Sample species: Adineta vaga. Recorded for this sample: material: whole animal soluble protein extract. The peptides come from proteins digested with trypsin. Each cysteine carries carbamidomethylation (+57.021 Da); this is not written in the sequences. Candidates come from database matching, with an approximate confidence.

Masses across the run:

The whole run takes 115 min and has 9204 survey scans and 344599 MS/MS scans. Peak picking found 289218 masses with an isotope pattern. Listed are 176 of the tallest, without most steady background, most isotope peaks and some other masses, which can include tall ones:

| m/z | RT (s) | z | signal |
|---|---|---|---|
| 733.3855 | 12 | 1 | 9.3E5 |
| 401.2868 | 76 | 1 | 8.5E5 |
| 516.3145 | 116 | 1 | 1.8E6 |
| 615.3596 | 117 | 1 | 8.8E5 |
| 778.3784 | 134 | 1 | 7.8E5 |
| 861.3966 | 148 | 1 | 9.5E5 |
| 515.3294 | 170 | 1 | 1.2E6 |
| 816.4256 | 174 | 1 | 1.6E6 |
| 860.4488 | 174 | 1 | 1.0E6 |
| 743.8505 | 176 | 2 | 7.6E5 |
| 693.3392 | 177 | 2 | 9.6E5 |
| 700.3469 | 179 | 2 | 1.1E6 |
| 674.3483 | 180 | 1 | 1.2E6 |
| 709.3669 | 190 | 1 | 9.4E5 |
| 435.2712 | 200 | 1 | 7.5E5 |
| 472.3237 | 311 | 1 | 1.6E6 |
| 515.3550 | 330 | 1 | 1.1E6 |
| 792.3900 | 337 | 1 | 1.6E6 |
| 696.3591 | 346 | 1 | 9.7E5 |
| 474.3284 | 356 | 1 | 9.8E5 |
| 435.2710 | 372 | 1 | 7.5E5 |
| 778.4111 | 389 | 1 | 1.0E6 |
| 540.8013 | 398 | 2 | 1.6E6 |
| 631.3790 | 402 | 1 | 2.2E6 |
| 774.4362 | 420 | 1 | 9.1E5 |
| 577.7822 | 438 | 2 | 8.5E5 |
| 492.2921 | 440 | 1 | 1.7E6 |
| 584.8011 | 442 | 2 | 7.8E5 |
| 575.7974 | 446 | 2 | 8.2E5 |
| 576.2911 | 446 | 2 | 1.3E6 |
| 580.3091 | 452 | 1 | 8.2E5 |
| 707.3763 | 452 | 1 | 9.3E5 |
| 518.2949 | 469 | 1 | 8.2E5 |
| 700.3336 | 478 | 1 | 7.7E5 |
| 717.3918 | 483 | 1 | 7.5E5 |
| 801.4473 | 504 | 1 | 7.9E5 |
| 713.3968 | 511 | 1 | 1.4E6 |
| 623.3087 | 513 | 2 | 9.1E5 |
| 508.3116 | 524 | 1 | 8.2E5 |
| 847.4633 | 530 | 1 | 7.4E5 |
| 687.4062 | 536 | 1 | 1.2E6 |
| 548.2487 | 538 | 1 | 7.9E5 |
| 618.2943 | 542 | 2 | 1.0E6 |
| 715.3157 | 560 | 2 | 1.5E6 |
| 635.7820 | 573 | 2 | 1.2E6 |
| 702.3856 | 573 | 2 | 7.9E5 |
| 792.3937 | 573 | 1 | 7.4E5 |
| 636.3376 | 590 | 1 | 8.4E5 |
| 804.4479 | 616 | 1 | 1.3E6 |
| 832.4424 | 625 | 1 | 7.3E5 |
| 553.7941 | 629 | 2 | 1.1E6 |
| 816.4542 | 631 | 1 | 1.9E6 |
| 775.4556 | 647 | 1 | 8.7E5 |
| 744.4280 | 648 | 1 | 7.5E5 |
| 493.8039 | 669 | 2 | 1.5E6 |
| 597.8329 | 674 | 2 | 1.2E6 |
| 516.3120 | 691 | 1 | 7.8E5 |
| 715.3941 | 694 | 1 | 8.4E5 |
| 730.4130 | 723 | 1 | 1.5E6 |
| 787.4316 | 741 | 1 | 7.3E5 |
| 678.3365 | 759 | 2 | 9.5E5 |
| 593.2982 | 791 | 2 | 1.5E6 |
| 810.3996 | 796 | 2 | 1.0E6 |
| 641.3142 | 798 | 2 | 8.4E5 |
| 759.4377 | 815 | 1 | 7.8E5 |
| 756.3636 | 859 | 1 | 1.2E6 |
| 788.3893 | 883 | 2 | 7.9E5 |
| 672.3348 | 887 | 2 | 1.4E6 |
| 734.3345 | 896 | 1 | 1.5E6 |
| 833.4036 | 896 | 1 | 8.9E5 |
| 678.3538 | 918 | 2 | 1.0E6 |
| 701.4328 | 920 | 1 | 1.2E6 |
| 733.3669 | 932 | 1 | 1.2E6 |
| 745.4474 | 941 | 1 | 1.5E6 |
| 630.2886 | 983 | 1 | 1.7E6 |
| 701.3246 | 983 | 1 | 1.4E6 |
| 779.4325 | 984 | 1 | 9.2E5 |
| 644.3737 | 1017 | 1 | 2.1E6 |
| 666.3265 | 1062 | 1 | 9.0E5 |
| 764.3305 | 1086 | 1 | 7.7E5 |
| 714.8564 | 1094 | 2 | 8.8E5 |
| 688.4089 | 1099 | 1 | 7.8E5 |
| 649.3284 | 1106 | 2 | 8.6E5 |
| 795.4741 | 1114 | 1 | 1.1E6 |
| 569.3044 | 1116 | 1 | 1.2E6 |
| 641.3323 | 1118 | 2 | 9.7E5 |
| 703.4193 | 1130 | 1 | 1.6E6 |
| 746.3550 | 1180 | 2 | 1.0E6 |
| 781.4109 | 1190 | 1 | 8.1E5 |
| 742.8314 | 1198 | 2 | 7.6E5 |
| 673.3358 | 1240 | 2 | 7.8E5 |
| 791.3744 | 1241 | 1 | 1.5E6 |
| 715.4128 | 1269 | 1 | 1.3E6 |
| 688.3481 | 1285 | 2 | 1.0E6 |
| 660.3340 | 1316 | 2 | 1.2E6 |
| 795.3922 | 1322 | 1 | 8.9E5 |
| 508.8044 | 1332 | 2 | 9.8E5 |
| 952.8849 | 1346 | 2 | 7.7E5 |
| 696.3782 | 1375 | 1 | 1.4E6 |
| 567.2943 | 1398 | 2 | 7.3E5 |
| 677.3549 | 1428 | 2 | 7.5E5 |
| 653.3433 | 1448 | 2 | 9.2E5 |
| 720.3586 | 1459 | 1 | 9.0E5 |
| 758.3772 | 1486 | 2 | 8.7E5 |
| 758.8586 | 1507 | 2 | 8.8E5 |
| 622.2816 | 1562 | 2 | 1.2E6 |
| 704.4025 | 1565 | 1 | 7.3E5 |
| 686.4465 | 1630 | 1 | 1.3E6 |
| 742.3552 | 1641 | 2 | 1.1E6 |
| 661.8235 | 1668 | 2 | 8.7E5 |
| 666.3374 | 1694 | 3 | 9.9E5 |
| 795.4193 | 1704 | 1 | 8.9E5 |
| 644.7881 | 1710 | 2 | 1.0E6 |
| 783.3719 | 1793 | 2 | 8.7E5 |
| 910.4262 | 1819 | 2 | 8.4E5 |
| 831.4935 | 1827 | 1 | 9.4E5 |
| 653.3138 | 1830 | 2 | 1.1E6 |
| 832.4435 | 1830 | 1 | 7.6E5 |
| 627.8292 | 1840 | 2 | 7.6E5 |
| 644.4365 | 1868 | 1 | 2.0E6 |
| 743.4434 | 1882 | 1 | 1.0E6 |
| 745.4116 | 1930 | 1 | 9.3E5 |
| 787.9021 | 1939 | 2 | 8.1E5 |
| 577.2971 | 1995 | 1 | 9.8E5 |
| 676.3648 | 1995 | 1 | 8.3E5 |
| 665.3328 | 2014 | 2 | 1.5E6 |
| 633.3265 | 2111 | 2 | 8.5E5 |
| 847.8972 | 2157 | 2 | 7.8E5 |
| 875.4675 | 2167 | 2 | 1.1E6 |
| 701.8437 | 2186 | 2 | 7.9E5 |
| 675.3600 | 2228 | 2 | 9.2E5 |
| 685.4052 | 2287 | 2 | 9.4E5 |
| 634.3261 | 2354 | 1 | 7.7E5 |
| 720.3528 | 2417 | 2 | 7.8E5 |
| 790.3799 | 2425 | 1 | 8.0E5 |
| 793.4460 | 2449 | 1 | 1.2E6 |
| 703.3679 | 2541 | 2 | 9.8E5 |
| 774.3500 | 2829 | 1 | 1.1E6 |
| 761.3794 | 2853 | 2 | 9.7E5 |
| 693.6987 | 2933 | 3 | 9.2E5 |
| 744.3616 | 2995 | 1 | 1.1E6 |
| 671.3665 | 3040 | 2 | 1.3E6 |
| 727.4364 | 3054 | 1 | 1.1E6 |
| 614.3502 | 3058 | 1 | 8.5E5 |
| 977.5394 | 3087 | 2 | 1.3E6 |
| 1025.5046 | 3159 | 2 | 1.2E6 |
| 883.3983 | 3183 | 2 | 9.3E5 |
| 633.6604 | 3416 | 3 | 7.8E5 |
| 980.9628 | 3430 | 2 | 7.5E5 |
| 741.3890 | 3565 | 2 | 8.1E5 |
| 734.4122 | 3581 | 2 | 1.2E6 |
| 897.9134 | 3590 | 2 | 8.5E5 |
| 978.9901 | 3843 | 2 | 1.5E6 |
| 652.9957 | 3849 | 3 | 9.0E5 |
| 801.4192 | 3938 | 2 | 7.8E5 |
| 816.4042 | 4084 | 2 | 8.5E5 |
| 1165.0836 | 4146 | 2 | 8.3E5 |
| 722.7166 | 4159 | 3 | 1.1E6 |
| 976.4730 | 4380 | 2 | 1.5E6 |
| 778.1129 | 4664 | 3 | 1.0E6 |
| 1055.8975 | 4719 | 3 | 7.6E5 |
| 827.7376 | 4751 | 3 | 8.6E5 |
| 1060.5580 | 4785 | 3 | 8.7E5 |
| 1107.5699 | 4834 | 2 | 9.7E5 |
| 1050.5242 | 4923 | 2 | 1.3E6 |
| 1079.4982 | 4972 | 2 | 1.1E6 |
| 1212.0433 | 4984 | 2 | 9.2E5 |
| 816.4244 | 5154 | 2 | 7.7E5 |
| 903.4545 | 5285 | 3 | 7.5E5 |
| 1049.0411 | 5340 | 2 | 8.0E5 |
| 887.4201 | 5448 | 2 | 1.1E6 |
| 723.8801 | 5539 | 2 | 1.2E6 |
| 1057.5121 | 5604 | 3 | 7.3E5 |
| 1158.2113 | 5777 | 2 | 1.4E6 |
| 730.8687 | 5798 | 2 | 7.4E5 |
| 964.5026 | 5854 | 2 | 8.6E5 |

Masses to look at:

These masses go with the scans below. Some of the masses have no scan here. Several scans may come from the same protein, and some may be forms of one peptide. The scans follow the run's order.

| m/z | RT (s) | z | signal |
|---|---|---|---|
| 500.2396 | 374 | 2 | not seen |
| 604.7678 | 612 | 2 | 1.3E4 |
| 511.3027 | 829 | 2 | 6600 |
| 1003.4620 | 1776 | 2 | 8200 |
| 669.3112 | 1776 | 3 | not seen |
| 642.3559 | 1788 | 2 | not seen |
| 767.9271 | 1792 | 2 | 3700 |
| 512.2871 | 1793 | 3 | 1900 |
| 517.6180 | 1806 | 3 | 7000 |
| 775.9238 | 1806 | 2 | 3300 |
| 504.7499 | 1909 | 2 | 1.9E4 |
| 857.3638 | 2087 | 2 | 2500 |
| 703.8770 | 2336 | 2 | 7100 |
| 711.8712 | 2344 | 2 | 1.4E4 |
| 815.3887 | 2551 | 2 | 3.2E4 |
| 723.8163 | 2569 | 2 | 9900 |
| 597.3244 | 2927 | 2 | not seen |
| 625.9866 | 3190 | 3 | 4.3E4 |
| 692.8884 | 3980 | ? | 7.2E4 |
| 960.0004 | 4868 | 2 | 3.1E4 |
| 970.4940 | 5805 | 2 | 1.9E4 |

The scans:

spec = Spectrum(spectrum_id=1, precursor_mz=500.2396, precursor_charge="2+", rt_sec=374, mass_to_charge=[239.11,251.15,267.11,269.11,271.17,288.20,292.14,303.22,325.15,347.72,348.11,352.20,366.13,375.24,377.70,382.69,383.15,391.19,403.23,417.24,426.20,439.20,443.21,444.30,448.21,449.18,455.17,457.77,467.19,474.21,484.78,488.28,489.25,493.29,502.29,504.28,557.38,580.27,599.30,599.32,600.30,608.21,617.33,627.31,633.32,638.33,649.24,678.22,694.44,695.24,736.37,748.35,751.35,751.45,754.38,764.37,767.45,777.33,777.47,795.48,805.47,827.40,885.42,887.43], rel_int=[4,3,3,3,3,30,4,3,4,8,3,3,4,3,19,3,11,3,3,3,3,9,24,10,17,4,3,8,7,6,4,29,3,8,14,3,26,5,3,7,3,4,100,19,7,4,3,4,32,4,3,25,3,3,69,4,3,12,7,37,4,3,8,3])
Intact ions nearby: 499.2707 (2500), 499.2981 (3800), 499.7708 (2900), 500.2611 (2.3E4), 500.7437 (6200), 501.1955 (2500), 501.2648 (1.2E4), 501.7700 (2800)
Proposed peptide: NMHEAELR
Confidence: very high, 99%
Close rivals: n/a
What each peak is: y2 +LR at 288.20, y4 +AE at 488.28, y5 +E at 617.33, y6 +H at 754.38, y6++ at 377.70, y7 +M at 885.42, y7++ at 443.21, b3 +NMH at 383.15, y2-NH3 at 271.17, y5-H2O at 599.32, y5-NH3 at 600.30, y6-H2O at 736.37, b3-NH3 at 366.13, b6-NH3 at 695.24, internal HE-CO at 239.11, internal HE at 267.11, internal MH at 269.11, internal HEAE at 467.19

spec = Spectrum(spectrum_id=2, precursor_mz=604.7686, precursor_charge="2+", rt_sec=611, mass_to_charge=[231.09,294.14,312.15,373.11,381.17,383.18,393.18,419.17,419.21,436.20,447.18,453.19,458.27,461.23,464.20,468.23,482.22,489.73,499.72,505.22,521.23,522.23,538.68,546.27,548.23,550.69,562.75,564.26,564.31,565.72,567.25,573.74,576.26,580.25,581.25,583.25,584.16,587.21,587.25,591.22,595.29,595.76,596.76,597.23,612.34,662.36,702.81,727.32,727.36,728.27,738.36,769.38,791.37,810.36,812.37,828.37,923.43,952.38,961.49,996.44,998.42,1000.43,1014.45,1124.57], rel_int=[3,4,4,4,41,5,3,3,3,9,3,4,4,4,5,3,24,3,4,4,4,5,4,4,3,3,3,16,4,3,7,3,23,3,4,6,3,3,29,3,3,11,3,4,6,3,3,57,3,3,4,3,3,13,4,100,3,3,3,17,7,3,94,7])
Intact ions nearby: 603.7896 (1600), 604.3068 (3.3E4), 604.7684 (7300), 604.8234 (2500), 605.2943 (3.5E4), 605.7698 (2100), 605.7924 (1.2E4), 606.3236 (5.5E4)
Proposed peptide: GHWTYQCTR
Confidence: very high, 99%
Close rivals: n/a
What each peak is: y3 +CTR at 436.20, y4 +Q at 564.26, y5 +Y at 727.32, y6 +T at 828.37, y7 +W at 1014.45, y8++ +H at 576.26, b3 +GHW at 381.17, b4 +T at 482.22, y3-NH3 at 419.17, y6-H2O at 810.36, y7-H2O at 996.44, y8-H2O++ at 567.25, b4-H2O at 464.20, precursor-H2O++ at 595.76, internal TYQ at 393.18

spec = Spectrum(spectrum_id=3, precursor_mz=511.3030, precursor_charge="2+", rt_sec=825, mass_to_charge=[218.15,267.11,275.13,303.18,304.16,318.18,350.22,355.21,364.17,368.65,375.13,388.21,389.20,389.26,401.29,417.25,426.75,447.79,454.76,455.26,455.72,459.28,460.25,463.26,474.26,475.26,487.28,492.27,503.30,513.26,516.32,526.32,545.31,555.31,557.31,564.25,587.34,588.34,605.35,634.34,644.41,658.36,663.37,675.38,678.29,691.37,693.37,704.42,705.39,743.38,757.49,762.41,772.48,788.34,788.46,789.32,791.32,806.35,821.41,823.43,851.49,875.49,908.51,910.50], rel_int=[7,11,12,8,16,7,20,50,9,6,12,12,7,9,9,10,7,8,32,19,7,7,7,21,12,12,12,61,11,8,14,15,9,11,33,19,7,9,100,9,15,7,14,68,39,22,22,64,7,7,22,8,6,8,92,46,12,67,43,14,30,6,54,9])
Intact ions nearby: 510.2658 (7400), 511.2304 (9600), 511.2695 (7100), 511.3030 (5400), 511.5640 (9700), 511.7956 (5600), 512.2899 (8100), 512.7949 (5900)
Proposed peptide: LGFVLHHAK
Confidence: very high, 99%
Close rivals: n/a
What each peak is: y2 +AK at 218.15, y3 +H at 355.21, y4 +H at 492.27, y5 +L at 605.35, y5++ at 303.18, y6 +V at 704.42, y7 +F at 851.49, y8 +G at 908.51, y8++ at 454.76, b3 +LGF at 318.18, b4 +V at 417.25, b8 at 875.49, y4-H2O at 474.26, a4 at 389.26, internal GFV at 304.16, internal VLH at 350.22, internal VLHH at 487.28

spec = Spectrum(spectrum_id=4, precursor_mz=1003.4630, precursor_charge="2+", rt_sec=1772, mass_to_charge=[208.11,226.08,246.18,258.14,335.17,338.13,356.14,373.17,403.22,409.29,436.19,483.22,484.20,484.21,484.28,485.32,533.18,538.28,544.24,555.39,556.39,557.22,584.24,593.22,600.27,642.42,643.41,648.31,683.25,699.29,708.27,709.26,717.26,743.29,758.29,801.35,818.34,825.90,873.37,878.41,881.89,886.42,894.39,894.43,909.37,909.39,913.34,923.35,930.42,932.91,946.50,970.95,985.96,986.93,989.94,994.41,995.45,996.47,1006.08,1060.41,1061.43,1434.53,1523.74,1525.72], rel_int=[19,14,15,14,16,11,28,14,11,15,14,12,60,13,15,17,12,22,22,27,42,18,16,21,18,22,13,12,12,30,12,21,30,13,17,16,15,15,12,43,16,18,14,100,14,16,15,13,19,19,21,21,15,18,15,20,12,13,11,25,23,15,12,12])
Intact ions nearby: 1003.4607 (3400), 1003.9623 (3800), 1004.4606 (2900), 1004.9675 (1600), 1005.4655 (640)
Proposed peptide: SMHQSQTMEGCSSPLVVK
Confidence: very high, 99%
Close rivals: n/a
What each peak is: y2 +VK at 246.18, y5 +PLV at 555.39, y6 +S at 642.42, y9 +GCS at 946.50, y10++ +E at 538.28, y15++ at 825.90, y16++ +H at 894.43, b3 +SMH at 356.14, b4 +Q at 484.20, b6 +SQ at 699.29, b9 +TME at 1060.41, b17++ at 930.42, b13-NH3 at 1434.53, b13-H2O++ at 717.26

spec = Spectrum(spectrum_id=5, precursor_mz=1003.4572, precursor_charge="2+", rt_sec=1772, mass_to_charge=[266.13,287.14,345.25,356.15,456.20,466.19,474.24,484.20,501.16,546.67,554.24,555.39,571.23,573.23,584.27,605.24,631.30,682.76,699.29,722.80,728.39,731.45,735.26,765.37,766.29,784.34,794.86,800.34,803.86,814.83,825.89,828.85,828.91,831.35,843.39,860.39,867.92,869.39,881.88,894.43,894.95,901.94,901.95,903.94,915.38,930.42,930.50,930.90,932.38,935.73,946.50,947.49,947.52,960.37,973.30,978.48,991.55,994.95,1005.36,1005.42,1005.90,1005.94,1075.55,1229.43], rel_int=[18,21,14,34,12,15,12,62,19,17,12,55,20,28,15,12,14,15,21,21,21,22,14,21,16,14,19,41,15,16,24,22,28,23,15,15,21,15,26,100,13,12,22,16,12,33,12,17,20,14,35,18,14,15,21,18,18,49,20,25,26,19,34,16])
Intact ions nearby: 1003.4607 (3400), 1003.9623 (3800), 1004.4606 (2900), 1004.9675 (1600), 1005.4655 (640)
The same precursor as scan 4 and at about the same time. Shared peaks include that scan's b4, b6, b17++, y5, y9, y15++ and y16++.
Proposed peptide: SMHQSQTMEGCSSPLVVK
Confidence: very high, 99%
Close rivals: n/a
What each peak is: y3 +VVK at 345.25, y5 +PL at 555.39, y9 at 946.50, y10 +E at 1075.55, y15++ at 825.89, y16++ +H at 894.43, b4 at 484.20, b5 +S at 571.23, b6 +Q at 699.29, b7 +T at 800.34, b12++ at 682.76, b15++ +SPL at 831.35, b17++ +VV at 930.42, b4-H2O at 466.19, b14-NH3++ at 766.29, precursor-NH3++ at 994.95

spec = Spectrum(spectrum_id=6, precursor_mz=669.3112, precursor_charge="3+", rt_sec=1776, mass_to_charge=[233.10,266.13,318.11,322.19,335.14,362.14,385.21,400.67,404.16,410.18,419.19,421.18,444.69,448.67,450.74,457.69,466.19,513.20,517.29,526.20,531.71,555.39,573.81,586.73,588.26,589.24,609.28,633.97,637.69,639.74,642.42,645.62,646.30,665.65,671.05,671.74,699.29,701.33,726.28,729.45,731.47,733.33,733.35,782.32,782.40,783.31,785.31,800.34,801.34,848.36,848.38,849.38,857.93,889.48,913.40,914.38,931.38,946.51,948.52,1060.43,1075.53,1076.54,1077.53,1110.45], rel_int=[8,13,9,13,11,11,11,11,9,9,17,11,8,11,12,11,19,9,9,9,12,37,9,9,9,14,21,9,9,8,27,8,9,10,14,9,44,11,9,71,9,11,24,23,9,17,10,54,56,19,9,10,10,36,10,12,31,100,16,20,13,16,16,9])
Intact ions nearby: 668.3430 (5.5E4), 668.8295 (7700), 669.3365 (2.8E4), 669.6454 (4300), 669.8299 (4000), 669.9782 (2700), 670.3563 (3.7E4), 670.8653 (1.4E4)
Same neutral mass as scan 4, at another charge and at about the same time. Shared peaks include that scan's b6, b9, y5, y6 and y9.
Proposed peptide: SMHQSQTMEGCSSPLVVK
Confidence: high, 90%
Close rivals: n/a
What each peak is: y5 at 555.39, y6 +S at 642.42, y7 +S at 729.45, y8 +C at 889.48, y9 +G at 946.51, y10 +E at 1075.53, b6 at 699.29, b7 +T at 800.34, b7++ at 400.67, b8 +M at 931.38, b8++ at 466.19, b9 +E at 1060.43, b13++ at 726.28, b7-H2O at 782.32, b7-NH3 at 783.31, b8-NH3++ at 457.69, internal TM at 233.10, internal HQ at 266.13, internal MEG at 318.11, internal TME at 362.14, internal SSPL at 385.21, y10 iso1 at 1076.54

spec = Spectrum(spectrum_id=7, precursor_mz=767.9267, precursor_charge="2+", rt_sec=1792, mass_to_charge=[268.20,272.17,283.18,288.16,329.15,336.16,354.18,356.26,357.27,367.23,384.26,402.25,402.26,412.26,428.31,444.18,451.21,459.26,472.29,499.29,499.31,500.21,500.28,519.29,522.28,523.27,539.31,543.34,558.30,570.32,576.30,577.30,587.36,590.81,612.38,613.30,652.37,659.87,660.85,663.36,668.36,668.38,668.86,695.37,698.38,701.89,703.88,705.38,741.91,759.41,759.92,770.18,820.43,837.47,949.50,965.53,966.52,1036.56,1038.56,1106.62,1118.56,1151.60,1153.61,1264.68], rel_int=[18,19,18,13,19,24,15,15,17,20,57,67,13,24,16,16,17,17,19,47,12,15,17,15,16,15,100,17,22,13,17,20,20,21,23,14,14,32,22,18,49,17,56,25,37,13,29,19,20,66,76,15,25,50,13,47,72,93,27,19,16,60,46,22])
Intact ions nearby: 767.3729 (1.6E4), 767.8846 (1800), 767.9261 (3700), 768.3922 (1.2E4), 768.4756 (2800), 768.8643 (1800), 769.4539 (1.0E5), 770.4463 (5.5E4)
Proposed peptide: KAALDAQNALHNLR
Confidence: very high, 99%
Close rivals: n/a
What each peak is: y3 +NLR at 402.25, y4 +H at 539.31, y7 +NAL at 837.47, y8 +Q at 965.53, y9 +A at 1036.56, y10 +D at 1151.60, y10++ at 576.30, y11 +L at 1264.68, y12++ +A at 668.36, y13++ +A at 703.88, b4 at 384.26, b5 +D at 499.29, b6 +A at 570.32, b7 +Q at 698.38, y4-NH3 at 522.28, y7-NH3 at 820.43, y13-NH3++ at 695.37, b4-NH3 at 367.23, b11-H2O++ at 558.30, a4 at 356.26, precursor-NH3++ at 759.41, y12++ iso1 at 668.86, precursor-NH3++ iso1 at 759.92

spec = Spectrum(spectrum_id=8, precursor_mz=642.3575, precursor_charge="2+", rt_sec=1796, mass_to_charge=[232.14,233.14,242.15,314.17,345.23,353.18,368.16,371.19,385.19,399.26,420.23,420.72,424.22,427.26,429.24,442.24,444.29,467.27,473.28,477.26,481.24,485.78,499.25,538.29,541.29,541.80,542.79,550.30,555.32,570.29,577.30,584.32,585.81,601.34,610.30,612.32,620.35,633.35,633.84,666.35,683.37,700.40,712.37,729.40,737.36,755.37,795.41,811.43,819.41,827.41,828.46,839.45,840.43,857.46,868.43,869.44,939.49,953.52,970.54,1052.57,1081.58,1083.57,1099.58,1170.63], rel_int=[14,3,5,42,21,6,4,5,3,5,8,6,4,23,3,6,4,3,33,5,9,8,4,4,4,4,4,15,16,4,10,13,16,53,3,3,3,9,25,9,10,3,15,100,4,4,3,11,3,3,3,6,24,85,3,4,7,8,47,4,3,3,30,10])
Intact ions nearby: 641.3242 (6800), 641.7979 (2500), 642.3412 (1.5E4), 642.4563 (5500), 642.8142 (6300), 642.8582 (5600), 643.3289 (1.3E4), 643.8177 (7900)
Proposed peptide: ALELQQKYYK
Confidence: high, 90%
Close rivals: n/a
What each peak is: y4 at 601.34, y5 +Q at 729.40, y6 +Q at 857.46, y6++ at 429.24, y7 +L at 970.54, y7++ at 485.78, y8 +E at 1099.58, y8++ at 550.30, b3 +ALE at 314.17, b4 +L at 427.26, b5 +Q at 555.32, b6 +Q at 683.37, y4-NH3 at 584.32, y5-NH3 at 712.37, y6-NH3 at 840.43, y6-NH3++ at 420.72, y7-NH3 at 953.52, y7-NH3++ at 477.26, y8-H2O at 1081.58, y8-H2O++ at 541.29, b5-NH3 at 538.29, b6-NH3 at 666.35, a4 at 399.26, precursor-H2O++ at 633.35, precursor-NH3++ at 633.84, internal LQ at 242.15, internal ELQ at 371.19, internal QKY at 420.23

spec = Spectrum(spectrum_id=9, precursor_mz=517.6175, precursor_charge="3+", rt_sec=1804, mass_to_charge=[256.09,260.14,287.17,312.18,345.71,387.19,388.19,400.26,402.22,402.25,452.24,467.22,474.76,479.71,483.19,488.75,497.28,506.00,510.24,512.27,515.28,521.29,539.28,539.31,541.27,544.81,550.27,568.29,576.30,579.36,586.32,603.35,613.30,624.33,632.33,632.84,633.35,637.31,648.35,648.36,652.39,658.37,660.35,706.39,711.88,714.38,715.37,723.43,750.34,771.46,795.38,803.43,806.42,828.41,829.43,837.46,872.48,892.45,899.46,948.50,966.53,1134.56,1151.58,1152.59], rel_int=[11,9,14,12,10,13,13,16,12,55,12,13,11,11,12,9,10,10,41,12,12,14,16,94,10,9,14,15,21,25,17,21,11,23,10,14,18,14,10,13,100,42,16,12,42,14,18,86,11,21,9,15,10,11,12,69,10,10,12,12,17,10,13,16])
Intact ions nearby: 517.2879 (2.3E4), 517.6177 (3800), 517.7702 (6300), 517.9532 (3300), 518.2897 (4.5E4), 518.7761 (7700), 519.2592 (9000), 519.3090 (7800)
Proposed peptide: KSALDAQNALHNLR
Confidence: very high, 99%
Close rivals: n/a
What each peak is: y3 +NLR at 402.25, y4 +H at 539.31, y5 +L at 652.39, y6 +A at 723.43, y7 +N at 837.46, y10 +DAQ at 1151.58, y10++ at 576.30, y11++ +L at 632.84, y13++ +SA at 711.88, b3 +KSA at 287.17, b4 +L at 400.26, b5 +D at 515.28, b6 +A at 586.32, b7 +Q at 714.38, b8 +N at 828.41, b9 +A at 899.46, b12++ +LHN at 632.33, y4-H2O at 521.29, y6-NH3 at 706.39, y8-NH3 at 948.50, y8-NH3++ at 474.76, y10-NH3 at 1134.56, y11-NH3++ at 624.33, b5-H2O at 497.28, internal SALD at 387.19

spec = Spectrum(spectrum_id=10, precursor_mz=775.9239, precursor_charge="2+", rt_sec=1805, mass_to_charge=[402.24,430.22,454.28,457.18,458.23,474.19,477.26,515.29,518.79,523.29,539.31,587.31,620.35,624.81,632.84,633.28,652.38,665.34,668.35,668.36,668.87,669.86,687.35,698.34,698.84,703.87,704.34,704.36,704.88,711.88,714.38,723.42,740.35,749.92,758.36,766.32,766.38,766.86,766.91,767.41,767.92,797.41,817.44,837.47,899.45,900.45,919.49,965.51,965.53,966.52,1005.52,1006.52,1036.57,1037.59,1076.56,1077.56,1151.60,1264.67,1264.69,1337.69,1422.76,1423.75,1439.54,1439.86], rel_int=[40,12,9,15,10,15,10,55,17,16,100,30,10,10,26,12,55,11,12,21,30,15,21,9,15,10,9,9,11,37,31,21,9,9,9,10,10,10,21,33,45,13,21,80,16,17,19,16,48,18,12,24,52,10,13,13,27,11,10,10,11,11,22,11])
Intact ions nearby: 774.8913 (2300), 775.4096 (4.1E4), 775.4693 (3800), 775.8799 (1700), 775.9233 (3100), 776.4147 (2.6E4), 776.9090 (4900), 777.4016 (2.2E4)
The same neutral mass as scan 9, in a different charge state and at about the same time. Shared peaks include scan 9's y3, y4, y5, y6, y7, y10, y11++ and y13++.
Proposed peptide: KSALDAQNALHNLR
Confidence: very high, 99%
Close rivals: n/a
What each peak is: y3 +NLR at 402.24, y4 +H at 539.31, y5 +L at 652.38, y6 +A at 723.42, y7 +N at 837.47, y8 +Q at 965.53, y9 +A at 1036.57, y9++ at 518.79, y10 +D at 1151.60, y11 +L at 1264.67, y11++ at 632.84, y12++ +A at 668.36, y13 +S at 1422.76, y13++ at 711.88, b5 at 515.29, b7 +AQ at 714.38, b9 +NA at 899.45, precursor-H2O++ at 766.91, precursor-NH3++ at 767.41, y12++ iso1 at 668.87, precursor-NH3++ iso1 at 767.92, b9 iso1 at 900.45, y13 iso1 at 1423.75

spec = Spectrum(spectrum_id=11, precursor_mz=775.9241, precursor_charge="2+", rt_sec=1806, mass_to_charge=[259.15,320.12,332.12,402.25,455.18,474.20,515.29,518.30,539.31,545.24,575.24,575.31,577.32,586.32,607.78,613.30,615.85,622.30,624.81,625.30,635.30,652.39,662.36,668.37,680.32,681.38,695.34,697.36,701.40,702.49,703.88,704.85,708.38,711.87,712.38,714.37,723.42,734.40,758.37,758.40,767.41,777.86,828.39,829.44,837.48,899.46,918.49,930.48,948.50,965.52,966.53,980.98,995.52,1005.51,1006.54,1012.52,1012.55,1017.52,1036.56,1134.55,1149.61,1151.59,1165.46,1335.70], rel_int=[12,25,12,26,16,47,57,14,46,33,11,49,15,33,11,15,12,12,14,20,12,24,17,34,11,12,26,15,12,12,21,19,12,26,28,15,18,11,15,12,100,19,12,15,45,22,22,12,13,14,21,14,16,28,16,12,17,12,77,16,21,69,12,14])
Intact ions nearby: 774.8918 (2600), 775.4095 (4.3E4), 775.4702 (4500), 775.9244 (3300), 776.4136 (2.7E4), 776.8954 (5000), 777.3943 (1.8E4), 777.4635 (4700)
The same precursor as scan 10 and at about the same time. The peaks in common include scan 10's y5, y6, y7, y8, y9, y10, y12++ and y13++.
Proposed peptide: KSALDAQNALHNLR
Confidence: very high, 99%
Close rivals: n/a
What each peak is: y3 +NLR at 402.25, y4 +H at 539.31, y5 +L at 652.39, y6 +A at 723.42, y7 +N at 837.48, y8 +Q at 965.52, y9 +A at 1036.56, y10 +D at 1151.59, y12 +AL at 1335.70, y12++ at 668.37, y13++ +S at 711.87, b5 at 515.29, b6 +A at 586.32, b7 +Q at 714.37, b9 +NA at 899.46, b10 +L at 1012.55, b11 +H at 1149.61, b11++ at 575.31, y8-NH3 at 948.50, y10-NH3 at 1134.55, b7-NH3 at 697.36, b10-NH3 at 995.52, precursor-NH3++ at 767.41

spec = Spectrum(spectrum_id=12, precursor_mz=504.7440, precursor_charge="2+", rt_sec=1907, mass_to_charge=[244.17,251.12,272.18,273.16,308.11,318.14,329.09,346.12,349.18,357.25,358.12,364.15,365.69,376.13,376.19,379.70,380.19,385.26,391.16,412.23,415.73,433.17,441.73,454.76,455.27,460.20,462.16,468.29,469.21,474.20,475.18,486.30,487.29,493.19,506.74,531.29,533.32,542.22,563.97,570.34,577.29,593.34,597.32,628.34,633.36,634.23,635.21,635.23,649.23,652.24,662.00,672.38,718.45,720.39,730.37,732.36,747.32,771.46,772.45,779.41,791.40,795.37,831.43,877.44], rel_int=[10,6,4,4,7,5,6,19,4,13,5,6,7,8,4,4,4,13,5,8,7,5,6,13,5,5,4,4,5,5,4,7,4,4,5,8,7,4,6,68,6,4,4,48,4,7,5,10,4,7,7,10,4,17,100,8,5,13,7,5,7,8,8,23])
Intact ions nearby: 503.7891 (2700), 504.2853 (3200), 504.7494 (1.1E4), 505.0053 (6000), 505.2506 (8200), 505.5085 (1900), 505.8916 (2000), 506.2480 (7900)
Proposed peptide: MFCGQIPR
Confidence: moderate, 80%
Close rivals: n/a
What each peak is: y2 +PR at 272.18, y3 +I at 385.26, y5 +GQ at 570.34, y6 +C at 730.37, y6++ at 365.69, y7 +F at 877.44, a2 at 251.12, internal CGQ at 346.12, internal FCGQ at 493.19

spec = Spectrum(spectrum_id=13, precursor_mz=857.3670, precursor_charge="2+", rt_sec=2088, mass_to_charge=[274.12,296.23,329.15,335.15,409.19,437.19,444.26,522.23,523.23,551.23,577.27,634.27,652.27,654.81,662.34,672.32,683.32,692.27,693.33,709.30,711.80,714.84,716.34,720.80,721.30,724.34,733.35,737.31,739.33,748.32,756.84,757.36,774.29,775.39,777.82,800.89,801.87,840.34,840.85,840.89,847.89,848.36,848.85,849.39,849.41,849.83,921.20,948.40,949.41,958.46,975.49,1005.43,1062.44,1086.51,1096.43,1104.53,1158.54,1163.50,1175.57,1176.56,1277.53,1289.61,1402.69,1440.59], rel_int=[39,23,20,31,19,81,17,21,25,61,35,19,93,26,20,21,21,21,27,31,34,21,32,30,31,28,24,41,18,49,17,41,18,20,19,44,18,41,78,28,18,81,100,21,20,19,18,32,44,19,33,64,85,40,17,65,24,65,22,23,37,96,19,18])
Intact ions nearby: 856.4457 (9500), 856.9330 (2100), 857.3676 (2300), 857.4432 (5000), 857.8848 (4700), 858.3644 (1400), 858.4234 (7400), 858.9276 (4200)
Proposed peptide: CLYNTGGPNCEICR
Confidence: very high, 99%
Close rivals: n/a
What each peak is: y2 +CR at 335.15, y4 +EI at 577.27, y5 +C at 737.31, y7 +PN at 948.40, y8 +G at 1005.43, y9 +G at 1062.44, y10 +T at 1163.50, y11 +N at 1277.53, y12 +Y at 1440.59, y12++ at 720.80, b2 +CL at 274.12, b3 +Y at 437.19, b4 +N at 551.23, b5 +T at 652.27, b6 +G at 709.30, y12-H2O++ at 711.80, b5-H2O at 634.27, b6-NH3 at 692.27, b7-H2O at 748.32, a3 at 409.19, a4 at 523.23, precursor-H2O++ at 848.36, precursor-NH3++ at 848.85, internal PNCEIC at 774.29, y12++ iso1 at 721.30

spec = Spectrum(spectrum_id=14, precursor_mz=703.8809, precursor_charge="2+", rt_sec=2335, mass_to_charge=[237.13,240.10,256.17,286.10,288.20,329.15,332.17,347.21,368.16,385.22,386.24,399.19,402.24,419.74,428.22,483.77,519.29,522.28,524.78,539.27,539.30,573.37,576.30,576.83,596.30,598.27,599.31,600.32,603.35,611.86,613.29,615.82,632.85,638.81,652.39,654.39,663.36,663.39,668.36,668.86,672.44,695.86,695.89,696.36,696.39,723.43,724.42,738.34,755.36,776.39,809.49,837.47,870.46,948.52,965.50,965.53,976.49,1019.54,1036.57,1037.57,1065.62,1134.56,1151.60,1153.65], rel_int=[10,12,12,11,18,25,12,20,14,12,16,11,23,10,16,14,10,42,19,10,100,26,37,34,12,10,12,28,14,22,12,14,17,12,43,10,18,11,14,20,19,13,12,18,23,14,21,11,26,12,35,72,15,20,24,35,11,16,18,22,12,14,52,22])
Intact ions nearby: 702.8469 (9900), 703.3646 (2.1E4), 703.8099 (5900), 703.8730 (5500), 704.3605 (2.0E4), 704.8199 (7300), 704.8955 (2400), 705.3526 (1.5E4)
Against scan 7, the neutral mass is about 128.09 Da lighter. The peaks in common include that scan's y3, y4, y7, y8, y9, y10, y10++ and y12++. Shifted by that mass: scan 7's b4 to 256.17 (b3 here).
Proposed peptide: AALDAQNALHNLR
Confidence: very high, 99%
Close rivals: n/a
What each peak is: y2 +LR at 288.20, y3 +N at 402.24, y4 +H at 539.30, y5 +L at 652.39, y6 +A at 723.43, y7 +N at 837.47, y8 +Q at 965.53, y9 +A at 1036.57, y10 +D at 1151.60, y10++ at 576.30, y11++ +L at 632.85, y12++ +A at 668.36, b3 +AAL at 256.17, b8 at 755.36, y3-NH3 at 385.22, y4-NH3 at 522.28, y9-NH3 at 1019.54, y10-NH3 at 1134.56, b8-NH3 at 738.34, internal LDAQ at 428.22, y12++ iso1 at 668.86, y9 iso1 at 1037.57

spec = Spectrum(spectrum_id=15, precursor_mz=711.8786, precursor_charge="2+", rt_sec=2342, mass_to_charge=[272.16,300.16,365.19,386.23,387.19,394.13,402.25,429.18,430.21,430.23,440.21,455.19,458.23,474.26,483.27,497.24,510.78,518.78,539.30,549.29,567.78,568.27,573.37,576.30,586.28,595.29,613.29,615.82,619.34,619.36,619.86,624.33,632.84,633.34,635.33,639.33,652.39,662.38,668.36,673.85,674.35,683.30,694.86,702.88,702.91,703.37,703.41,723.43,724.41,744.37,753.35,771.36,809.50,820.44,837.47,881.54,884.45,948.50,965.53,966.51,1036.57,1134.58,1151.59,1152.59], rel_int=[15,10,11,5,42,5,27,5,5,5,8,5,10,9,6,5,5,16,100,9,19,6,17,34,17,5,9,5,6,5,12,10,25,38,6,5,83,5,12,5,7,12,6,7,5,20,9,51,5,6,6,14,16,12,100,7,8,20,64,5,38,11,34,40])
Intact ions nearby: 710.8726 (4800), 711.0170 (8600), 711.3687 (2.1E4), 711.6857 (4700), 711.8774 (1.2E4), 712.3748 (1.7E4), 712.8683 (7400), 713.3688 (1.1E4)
Relative to scan 9, this peptide measures about 128.09 Da lighter. Recurring here: scan 9's y3, y4, y5, y6, y7, y10, y10++ and y11++. Shifted by that mass: that scan's b4 to 272.16 (b3 here), b5 to 387.19 (b4 here), b6 to 458.23 (b5 here), b7 to 586.28 (b6 here), b9 to 771.36 (b8 here).
Proposed peptide: SALDAQNALHNLR
Confidence: very high, 99%
Close rivals: n/a
What each peak is: y3 +NLR at 402.25, y4 +H at 539.30, y5 +L at 652.39, y6 +A at 723.43, y7 +N at 837.47, y8 +Q at 965.53, y8++ at 483.27, y9 +A at 1036.57, y9++ at 518.78, y10 +D at 1151.59, y10++ at 576.30, y11++ +L at 632.84, y12++ +A at 668.36, b3 +SAL at 272.16, b4 +D at 387.19, b5 +A at 458.23, b6 +Q at 586.28, b8 +NA at 771.36, b9 +L at 884.45, y7-NH3 at 820.44, y8-NH3 at 948.50, y10-NH3 at 1134.58, y10-NH3++ at 567.78, y11-NH3++ at 624.33, b5-H2O at 440.21, b7-NH3 at 683.30, b8-H2O at 753.35, precursor-H2O++ at 702.88, precursor-NH3++ at 703.37, internal ALD at 300.16, internal LHN at 365.19, internal DAQN at 429.18, y11++ iso1 at 633.34, y10 iso1 at 1152.59

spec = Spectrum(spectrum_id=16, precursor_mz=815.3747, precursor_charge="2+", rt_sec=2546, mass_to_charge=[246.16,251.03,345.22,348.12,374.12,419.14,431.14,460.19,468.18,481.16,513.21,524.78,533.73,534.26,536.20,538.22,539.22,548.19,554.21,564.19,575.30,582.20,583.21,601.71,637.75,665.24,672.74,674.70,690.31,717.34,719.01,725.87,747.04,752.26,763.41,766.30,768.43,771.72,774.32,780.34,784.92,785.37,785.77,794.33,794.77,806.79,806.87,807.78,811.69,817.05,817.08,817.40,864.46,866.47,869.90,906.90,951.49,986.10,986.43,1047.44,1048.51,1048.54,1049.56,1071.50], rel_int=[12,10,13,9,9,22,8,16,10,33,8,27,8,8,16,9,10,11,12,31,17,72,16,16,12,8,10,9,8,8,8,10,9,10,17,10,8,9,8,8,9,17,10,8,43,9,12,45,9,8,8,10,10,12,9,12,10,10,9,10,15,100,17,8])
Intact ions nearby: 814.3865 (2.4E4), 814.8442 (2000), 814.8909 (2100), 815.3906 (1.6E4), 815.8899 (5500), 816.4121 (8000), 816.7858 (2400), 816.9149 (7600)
Proposed peptide: YSDDTPSTGGEVVFR
Confidence: high, 90%
Close rivals: n/a
What each peak is: y7 at 763.41, y8 +T at 864.46, y9 +S at 951.49, y10 +P at 1048.54, y10++ at 524.78, y11++ +T at 575.30, y13++ +DD at 690.31, b4 at 481.16, b5 +T at 582.20, b7 +PS at 766.30, b3-H2O at 348.12, b5-H2O at 564.19, precursor-NH3++ at 806.87, internal SDDT at 419.14

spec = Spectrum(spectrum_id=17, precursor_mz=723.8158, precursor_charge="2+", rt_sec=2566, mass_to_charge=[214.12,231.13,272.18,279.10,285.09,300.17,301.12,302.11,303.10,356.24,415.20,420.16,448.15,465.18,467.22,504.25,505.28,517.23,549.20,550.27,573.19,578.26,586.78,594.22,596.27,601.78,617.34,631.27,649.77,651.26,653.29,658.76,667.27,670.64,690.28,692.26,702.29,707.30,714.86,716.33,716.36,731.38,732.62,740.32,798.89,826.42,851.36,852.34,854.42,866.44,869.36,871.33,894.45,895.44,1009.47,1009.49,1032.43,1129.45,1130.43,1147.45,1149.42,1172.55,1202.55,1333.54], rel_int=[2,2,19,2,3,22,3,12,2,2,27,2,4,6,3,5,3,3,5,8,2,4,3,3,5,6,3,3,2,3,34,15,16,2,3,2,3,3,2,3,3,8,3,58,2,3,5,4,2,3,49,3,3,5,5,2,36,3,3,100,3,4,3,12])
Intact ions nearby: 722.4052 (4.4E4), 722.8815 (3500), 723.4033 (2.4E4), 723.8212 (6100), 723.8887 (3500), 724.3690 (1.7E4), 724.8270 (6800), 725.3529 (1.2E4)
Proposed peptide: IWDYESGEYER
Confidence: very high, 99%
Close rivals: n/a
What each peak is: y3 +YER at 467.22, y4 +E at 596.27, y5 +G at 653.29, y6 +S at 740.32, y7 +E at 869.36, y8 +Y at 1032.43, y9 +D at 1147.45, y10 +W at 1333.54, y10++ at 667.27, b2 +IW at 300.17, b3 +D at 415.20, b4 +Y at 578.26, b5 +E at 707.30, b7 +SG at 851.36, y7-NH3 at 852.34, y9-H2O at 1129.45, y9-NH3 at 1130.43, y10-NH3++ at 658.76, a2 at 272.18, a4 at 550.27, internal DY at 279.10, internal WD at 302.11, internal WDY at 465.18, internal WDYE at 594.22

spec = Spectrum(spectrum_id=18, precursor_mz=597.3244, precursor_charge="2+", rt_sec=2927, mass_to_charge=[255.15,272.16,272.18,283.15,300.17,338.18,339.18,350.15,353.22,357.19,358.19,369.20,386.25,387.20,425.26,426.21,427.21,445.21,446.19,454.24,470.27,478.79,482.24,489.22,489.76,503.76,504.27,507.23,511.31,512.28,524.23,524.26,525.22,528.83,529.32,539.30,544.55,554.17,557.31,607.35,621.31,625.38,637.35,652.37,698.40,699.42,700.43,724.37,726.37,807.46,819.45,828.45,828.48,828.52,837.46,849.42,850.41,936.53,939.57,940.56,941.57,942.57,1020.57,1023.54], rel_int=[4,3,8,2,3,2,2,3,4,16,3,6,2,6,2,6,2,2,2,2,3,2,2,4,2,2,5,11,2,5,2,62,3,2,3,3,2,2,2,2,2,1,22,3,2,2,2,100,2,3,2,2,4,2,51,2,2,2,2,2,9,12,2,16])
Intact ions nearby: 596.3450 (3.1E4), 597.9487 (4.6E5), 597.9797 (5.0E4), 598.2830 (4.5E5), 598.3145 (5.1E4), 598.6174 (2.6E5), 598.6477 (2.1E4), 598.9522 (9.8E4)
Proposed peptide: GIWLSIPHDR
Confidence: very high, 99%
Close rivals: n/a
What each peak is: y3 +HDR at 427.21, y4 +P at 524.26, y5 +I at 637.35, y6 +S at 724.37, y7 +L at 837.46, y8 +W at 1023.54, y8++ at 512.28, b3 +GIW at 357.19, b4 +L at 470.27, b5 +S at 557.31, y4-NH3 at 507.23, y7-H2O at 819.45, y8-NH3++ at 503.76, b3-H2O at 339.18, b5-H2O at 539.30, b6-H2O at 652.37, a5 at 529.32, internal IW-CO at 272.18, internal IW at 300.17, internal PHD at 350.15, internal WLS-H2O at 369.20, internal WLS at 387.20

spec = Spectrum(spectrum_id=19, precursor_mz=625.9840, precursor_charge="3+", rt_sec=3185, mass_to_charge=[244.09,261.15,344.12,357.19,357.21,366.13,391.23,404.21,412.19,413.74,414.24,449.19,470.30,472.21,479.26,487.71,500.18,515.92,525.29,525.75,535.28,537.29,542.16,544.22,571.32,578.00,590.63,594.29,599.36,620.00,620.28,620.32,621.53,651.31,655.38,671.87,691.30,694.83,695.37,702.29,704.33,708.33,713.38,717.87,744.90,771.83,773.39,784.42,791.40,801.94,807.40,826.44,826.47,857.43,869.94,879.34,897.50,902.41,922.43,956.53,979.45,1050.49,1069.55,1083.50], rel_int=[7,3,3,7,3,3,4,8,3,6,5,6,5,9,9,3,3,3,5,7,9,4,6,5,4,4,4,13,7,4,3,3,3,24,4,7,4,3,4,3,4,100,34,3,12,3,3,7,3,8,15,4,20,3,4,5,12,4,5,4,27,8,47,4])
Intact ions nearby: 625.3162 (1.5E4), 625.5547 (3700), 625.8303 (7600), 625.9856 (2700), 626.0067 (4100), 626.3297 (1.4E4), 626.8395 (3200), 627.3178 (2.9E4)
Proposed peptide: NGESVLLIASKCNEWR
Confidence: very low, 25%
Close rivals: n/a
What each peak is: y7 at 979.45, y8 +A at 1050.49, y8++ at 525.75, y11++ +LLI at 695.37, y12++ +V at 744.90, b7 at 713.38, b8 +I at 826.47, b9 +A at 897.50, precursor-NH3+++ at 620.32

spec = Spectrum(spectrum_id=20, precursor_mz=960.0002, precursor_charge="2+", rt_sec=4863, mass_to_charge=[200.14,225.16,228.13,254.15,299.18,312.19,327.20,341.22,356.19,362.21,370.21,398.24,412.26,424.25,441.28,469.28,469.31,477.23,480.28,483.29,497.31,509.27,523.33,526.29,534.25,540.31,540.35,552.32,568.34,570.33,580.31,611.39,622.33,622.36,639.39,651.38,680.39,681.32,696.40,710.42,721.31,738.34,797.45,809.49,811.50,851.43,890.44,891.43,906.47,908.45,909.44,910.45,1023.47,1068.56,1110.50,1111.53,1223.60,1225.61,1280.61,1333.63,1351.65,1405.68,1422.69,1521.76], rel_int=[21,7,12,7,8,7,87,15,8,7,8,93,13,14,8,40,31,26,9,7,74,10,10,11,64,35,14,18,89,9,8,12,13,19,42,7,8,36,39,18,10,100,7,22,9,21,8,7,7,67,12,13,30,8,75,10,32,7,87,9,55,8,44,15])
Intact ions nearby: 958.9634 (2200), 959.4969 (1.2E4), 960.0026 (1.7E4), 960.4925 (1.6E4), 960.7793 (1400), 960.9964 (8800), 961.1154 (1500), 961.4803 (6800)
Proposed peptide: NIVAVAAGLSDGLGFGDNTK
Confidence: moderate, 75%
Close rivals: n/a
What each peak is: y3 +NTK at 362.21, y4 +D at 477.23, y5 +G at 534.25, y6 +F at 681.32, y7 +G at 738.34, y8 +L at 851.43, y9 +G at 908.45, y10 +D at 1023.47, y11 +S at 1110.50, y12 +L at 1223.60, y13 +G at 1280.61, y14 +A at 1351.65, y15 +A at 1422.69, y16 +V at 1521.76, b2 +NI at 228.13, b3 +V at 327.20, b4 +A at 398.24, b5 +V at 497.31, b6 +A at 568.34, b7 +A at 639.39, b8 +G at 696.40, b9 +L at 809.49, b12 +SDG at 1068.56, y7-NH3 at 721.31, y9-H2O at 890.44, y9-NH3 at 891.43, y14-H2O at 1333.63, y15-NH3 at 1405.68, b5-NH3 at 480.28, b7-NH3 at 622.36, a2 at 200.14, a5 at 469.31, a6 at 540.35, a7 at 611.39, internal VAVA at 341.22

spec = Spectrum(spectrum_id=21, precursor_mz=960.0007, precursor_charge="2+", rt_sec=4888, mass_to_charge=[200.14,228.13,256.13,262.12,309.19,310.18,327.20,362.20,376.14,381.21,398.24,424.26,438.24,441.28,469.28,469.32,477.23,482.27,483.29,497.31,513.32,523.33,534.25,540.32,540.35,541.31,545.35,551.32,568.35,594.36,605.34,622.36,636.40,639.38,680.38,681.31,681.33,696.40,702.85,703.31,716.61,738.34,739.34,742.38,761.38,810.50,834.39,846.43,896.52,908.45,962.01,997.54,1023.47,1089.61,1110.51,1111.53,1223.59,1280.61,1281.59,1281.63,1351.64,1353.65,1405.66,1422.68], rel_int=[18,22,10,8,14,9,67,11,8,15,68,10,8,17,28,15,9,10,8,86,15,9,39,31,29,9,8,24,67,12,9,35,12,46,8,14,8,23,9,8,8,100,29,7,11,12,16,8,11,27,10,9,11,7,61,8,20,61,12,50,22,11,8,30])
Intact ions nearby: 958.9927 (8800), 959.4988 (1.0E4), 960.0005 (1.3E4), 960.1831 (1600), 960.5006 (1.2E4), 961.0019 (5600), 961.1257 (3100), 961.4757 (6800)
Proposed peptide: NIVAVAAGLSDGLGFGDNTK
Confidence: moderate, 75%
Close rivals: n/a
What each peak is: y3 +NTK at 362.20, y4 +D at 477.23, y5 +G at 534.25, y6 +F at 681.33, y7 +G at 738.34, y9 +GL at 908.45, y10 +D at 1023.47, y11 +S at 1110.51, y12 +L at 1223.59, y13 +G at 1280.61, y14 +A at 1351.64, y15 +A at 1422.68, y16++ +V at 761.38, y18++ +VA at 846.43, b2 +NI at 228.13, b3 +V at 327.20, b4 +A at 398.24, b5 +V at 497.31, b6 +A at 568.35, b7 +A at 639.38, b8 +G at 696.40, b10 +LS at 896.52, y8-NH3 at 834.39, y15-NH3 at 1405.66, y15-H2O++ at 702.85, b3-H2O at 309.19, b3-NH3 at 310.18, b4-NH3 at 381.21, b6-NH3 at 551.32, b7-NH3 at 622.36, a2 at 200.14, a5 at 469.32, a6 at 540.35, internal GFG at 262.12

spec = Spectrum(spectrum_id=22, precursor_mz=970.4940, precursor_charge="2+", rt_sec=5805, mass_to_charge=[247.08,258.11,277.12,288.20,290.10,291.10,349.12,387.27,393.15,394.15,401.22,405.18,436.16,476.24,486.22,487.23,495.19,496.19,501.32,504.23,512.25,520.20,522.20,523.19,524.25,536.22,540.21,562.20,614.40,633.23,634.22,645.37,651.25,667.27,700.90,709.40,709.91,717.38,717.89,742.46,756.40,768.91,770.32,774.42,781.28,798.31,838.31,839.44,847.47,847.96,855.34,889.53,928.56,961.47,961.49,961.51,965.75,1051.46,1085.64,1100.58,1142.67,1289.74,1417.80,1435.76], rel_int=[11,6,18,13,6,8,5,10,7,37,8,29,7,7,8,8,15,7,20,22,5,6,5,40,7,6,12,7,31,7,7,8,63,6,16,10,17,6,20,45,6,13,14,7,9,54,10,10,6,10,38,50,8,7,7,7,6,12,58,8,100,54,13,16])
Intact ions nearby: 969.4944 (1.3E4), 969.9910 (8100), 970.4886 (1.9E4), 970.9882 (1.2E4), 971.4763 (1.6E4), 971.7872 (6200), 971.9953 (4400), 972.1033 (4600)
Proposed peptide: DMFEQFGPVFQLNVLR
Confidence: very high, 99%
Close rivals: n/a
What each peak is: y2 +LR at 288.20, y3 +V at 387.27, y4 +N at 501.32, y5 +L at 614.40, y6 +Q at 742.46, y7 +F at 889.53, y9 +PV at 1085.64, y10 +G at 1142.67, y11 +F at 1289.74, y11++ at 645.37, y12 +Q at 1417.80, y12++ at 709.40, y14++ +FE at 847.47, b2 +DM at 247.08, b3 +F at 394.15, b4 +E at 523.19, b5 +Q at 651.25, b6 +F at 798.31, b7 +G at 855.34, b9 +PV at 1051.46, y12-NH3++ at 700.90, b5-H2O at 633.23, b5-NH3 at 634.22, b6-NH3 at 781.28, b7-NH3 at 838.31, a4 at 495.19, a6 at 770.32, precursor-H2O++ at 961.49, internal FE at 277.12, internal FGPV at 401.22, internal FEQ at 405.18, internal MFEQ at 536.22, y12++ iso1 at 709.91

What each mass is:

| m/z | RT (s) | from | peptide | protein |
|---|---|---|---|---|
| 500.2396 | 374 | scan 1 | NMHEAELR | RRM domain-containing protein (A0A814ZT74) |
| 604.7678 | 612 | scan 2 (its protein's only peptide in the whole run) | GHWTYQCTR | Zinc finger CCHC domain-containing protein 10 (A0A813P7L9) (rests on one peptide) |
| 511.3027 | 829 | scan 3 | LGFVLHHAK | Nudix hydrolase domain-containing protein (A0A813P5P3) |
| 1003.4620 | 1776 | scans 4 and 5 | SMHQSQTMEGCSSPLVVK | RRM domain-containing protein (A0A814ZT74) |
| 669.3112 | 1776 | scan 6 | SMHQSQTMEGCSSPLVVK | RRM domain-containing protein (A0A814ZT74) |
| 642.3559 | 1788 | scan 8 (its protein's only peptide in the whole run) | ALELQQKYYK | Uncharacterized protein (A0A814I179) (rests on one peptide) |
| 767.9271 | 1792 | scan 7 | KAALDAQNALHNLR | a variant or close relative of RRM domain-containing protein (A0A814ZT74) |
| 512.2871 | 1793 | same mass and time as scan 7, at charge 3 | KAALDAQNALHNLR | a variant or close relative of RRM domain-containing protein (A0A814ZT74) |
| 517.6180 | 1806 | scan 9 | KSALDAQNALHNLR | RRM domain-containing protein (A0A814ZT74) |
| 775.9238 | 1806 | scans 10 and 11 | KSALDAQNALHNLR | RRM domain-containing protein (A0A814ZT74) |
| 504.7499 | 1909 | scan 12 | MFCGQIPR (uncertain) | RRM domain-containing protein (A0A814ZT74), if the peptide is right |
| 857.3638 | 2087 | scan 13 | CLYNTGGPNCEICR | Laminin subunit beta-1 (A0A814ICR2) |
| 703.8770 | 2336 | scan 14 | AALDAQNALHNLR | a variant or close relative of RRM domain-containing protein (A0A814ZT74) |
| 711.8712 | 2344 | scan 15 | SALDAQNALHNLR | RRM domain-containing protein (A0A814ZT74) |
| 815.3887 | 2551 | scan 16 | YSDDTPSTGGEVVFR | Laminin subunit beta-1 (A0A814ICR2) |
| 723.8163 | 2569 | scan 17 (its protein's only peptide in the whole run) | IWDYESGEYER | a variant or close relative of Lissencephaly-1 homolog (A0A818JYP0) (rests on one peptide) |
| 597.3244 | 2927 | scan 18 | GIWLSIPHDR | Nudix hydrolase domain-containing protein (A0A813P5P3) |
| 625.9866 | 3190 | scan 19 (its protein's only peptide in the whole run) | NGESVLLIASKCNEWR (only a guess) | Uncharacterized protein (A0A814EY10), if the peptide is right (rests on one peptide) |
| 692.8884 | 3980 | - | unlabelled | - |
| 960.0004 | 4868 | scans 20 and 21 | NIVAVAAGLSDGLGFGDNTK (uncertain) | - |
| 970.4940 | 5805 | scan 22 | DMFEQFGPVFQLNVLR | RRM domain-containing protein (A0A814ZT74) |

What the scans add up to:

- Scans 1, 4, 5, 6, 7, 9, 10, 11, 14, 15 and 22: 7 peptides of RRM domain-containing protein (EDS130_LOCUS27790, A0A814ZT74, Adineta ricciae) or of its close relatives. Scan 12 may belong here too.
- Scans 3 and 18: 2 peptides of Nudix hydrolase domain-containing protein (EDS130_LOCUS1906, A0A813P5P3, Adineta ricciae). These scans cover residues 57-66 and 76-84 of its 282 residues.
- Scans 13 and 16: 2 peptides of Laminin subunit beta-1 (XAT740_LOCUS14274, A0A814ICR2, Adineta ricciae). These scans cover residues 233-247 and 1029-1042 of its 1822 residues.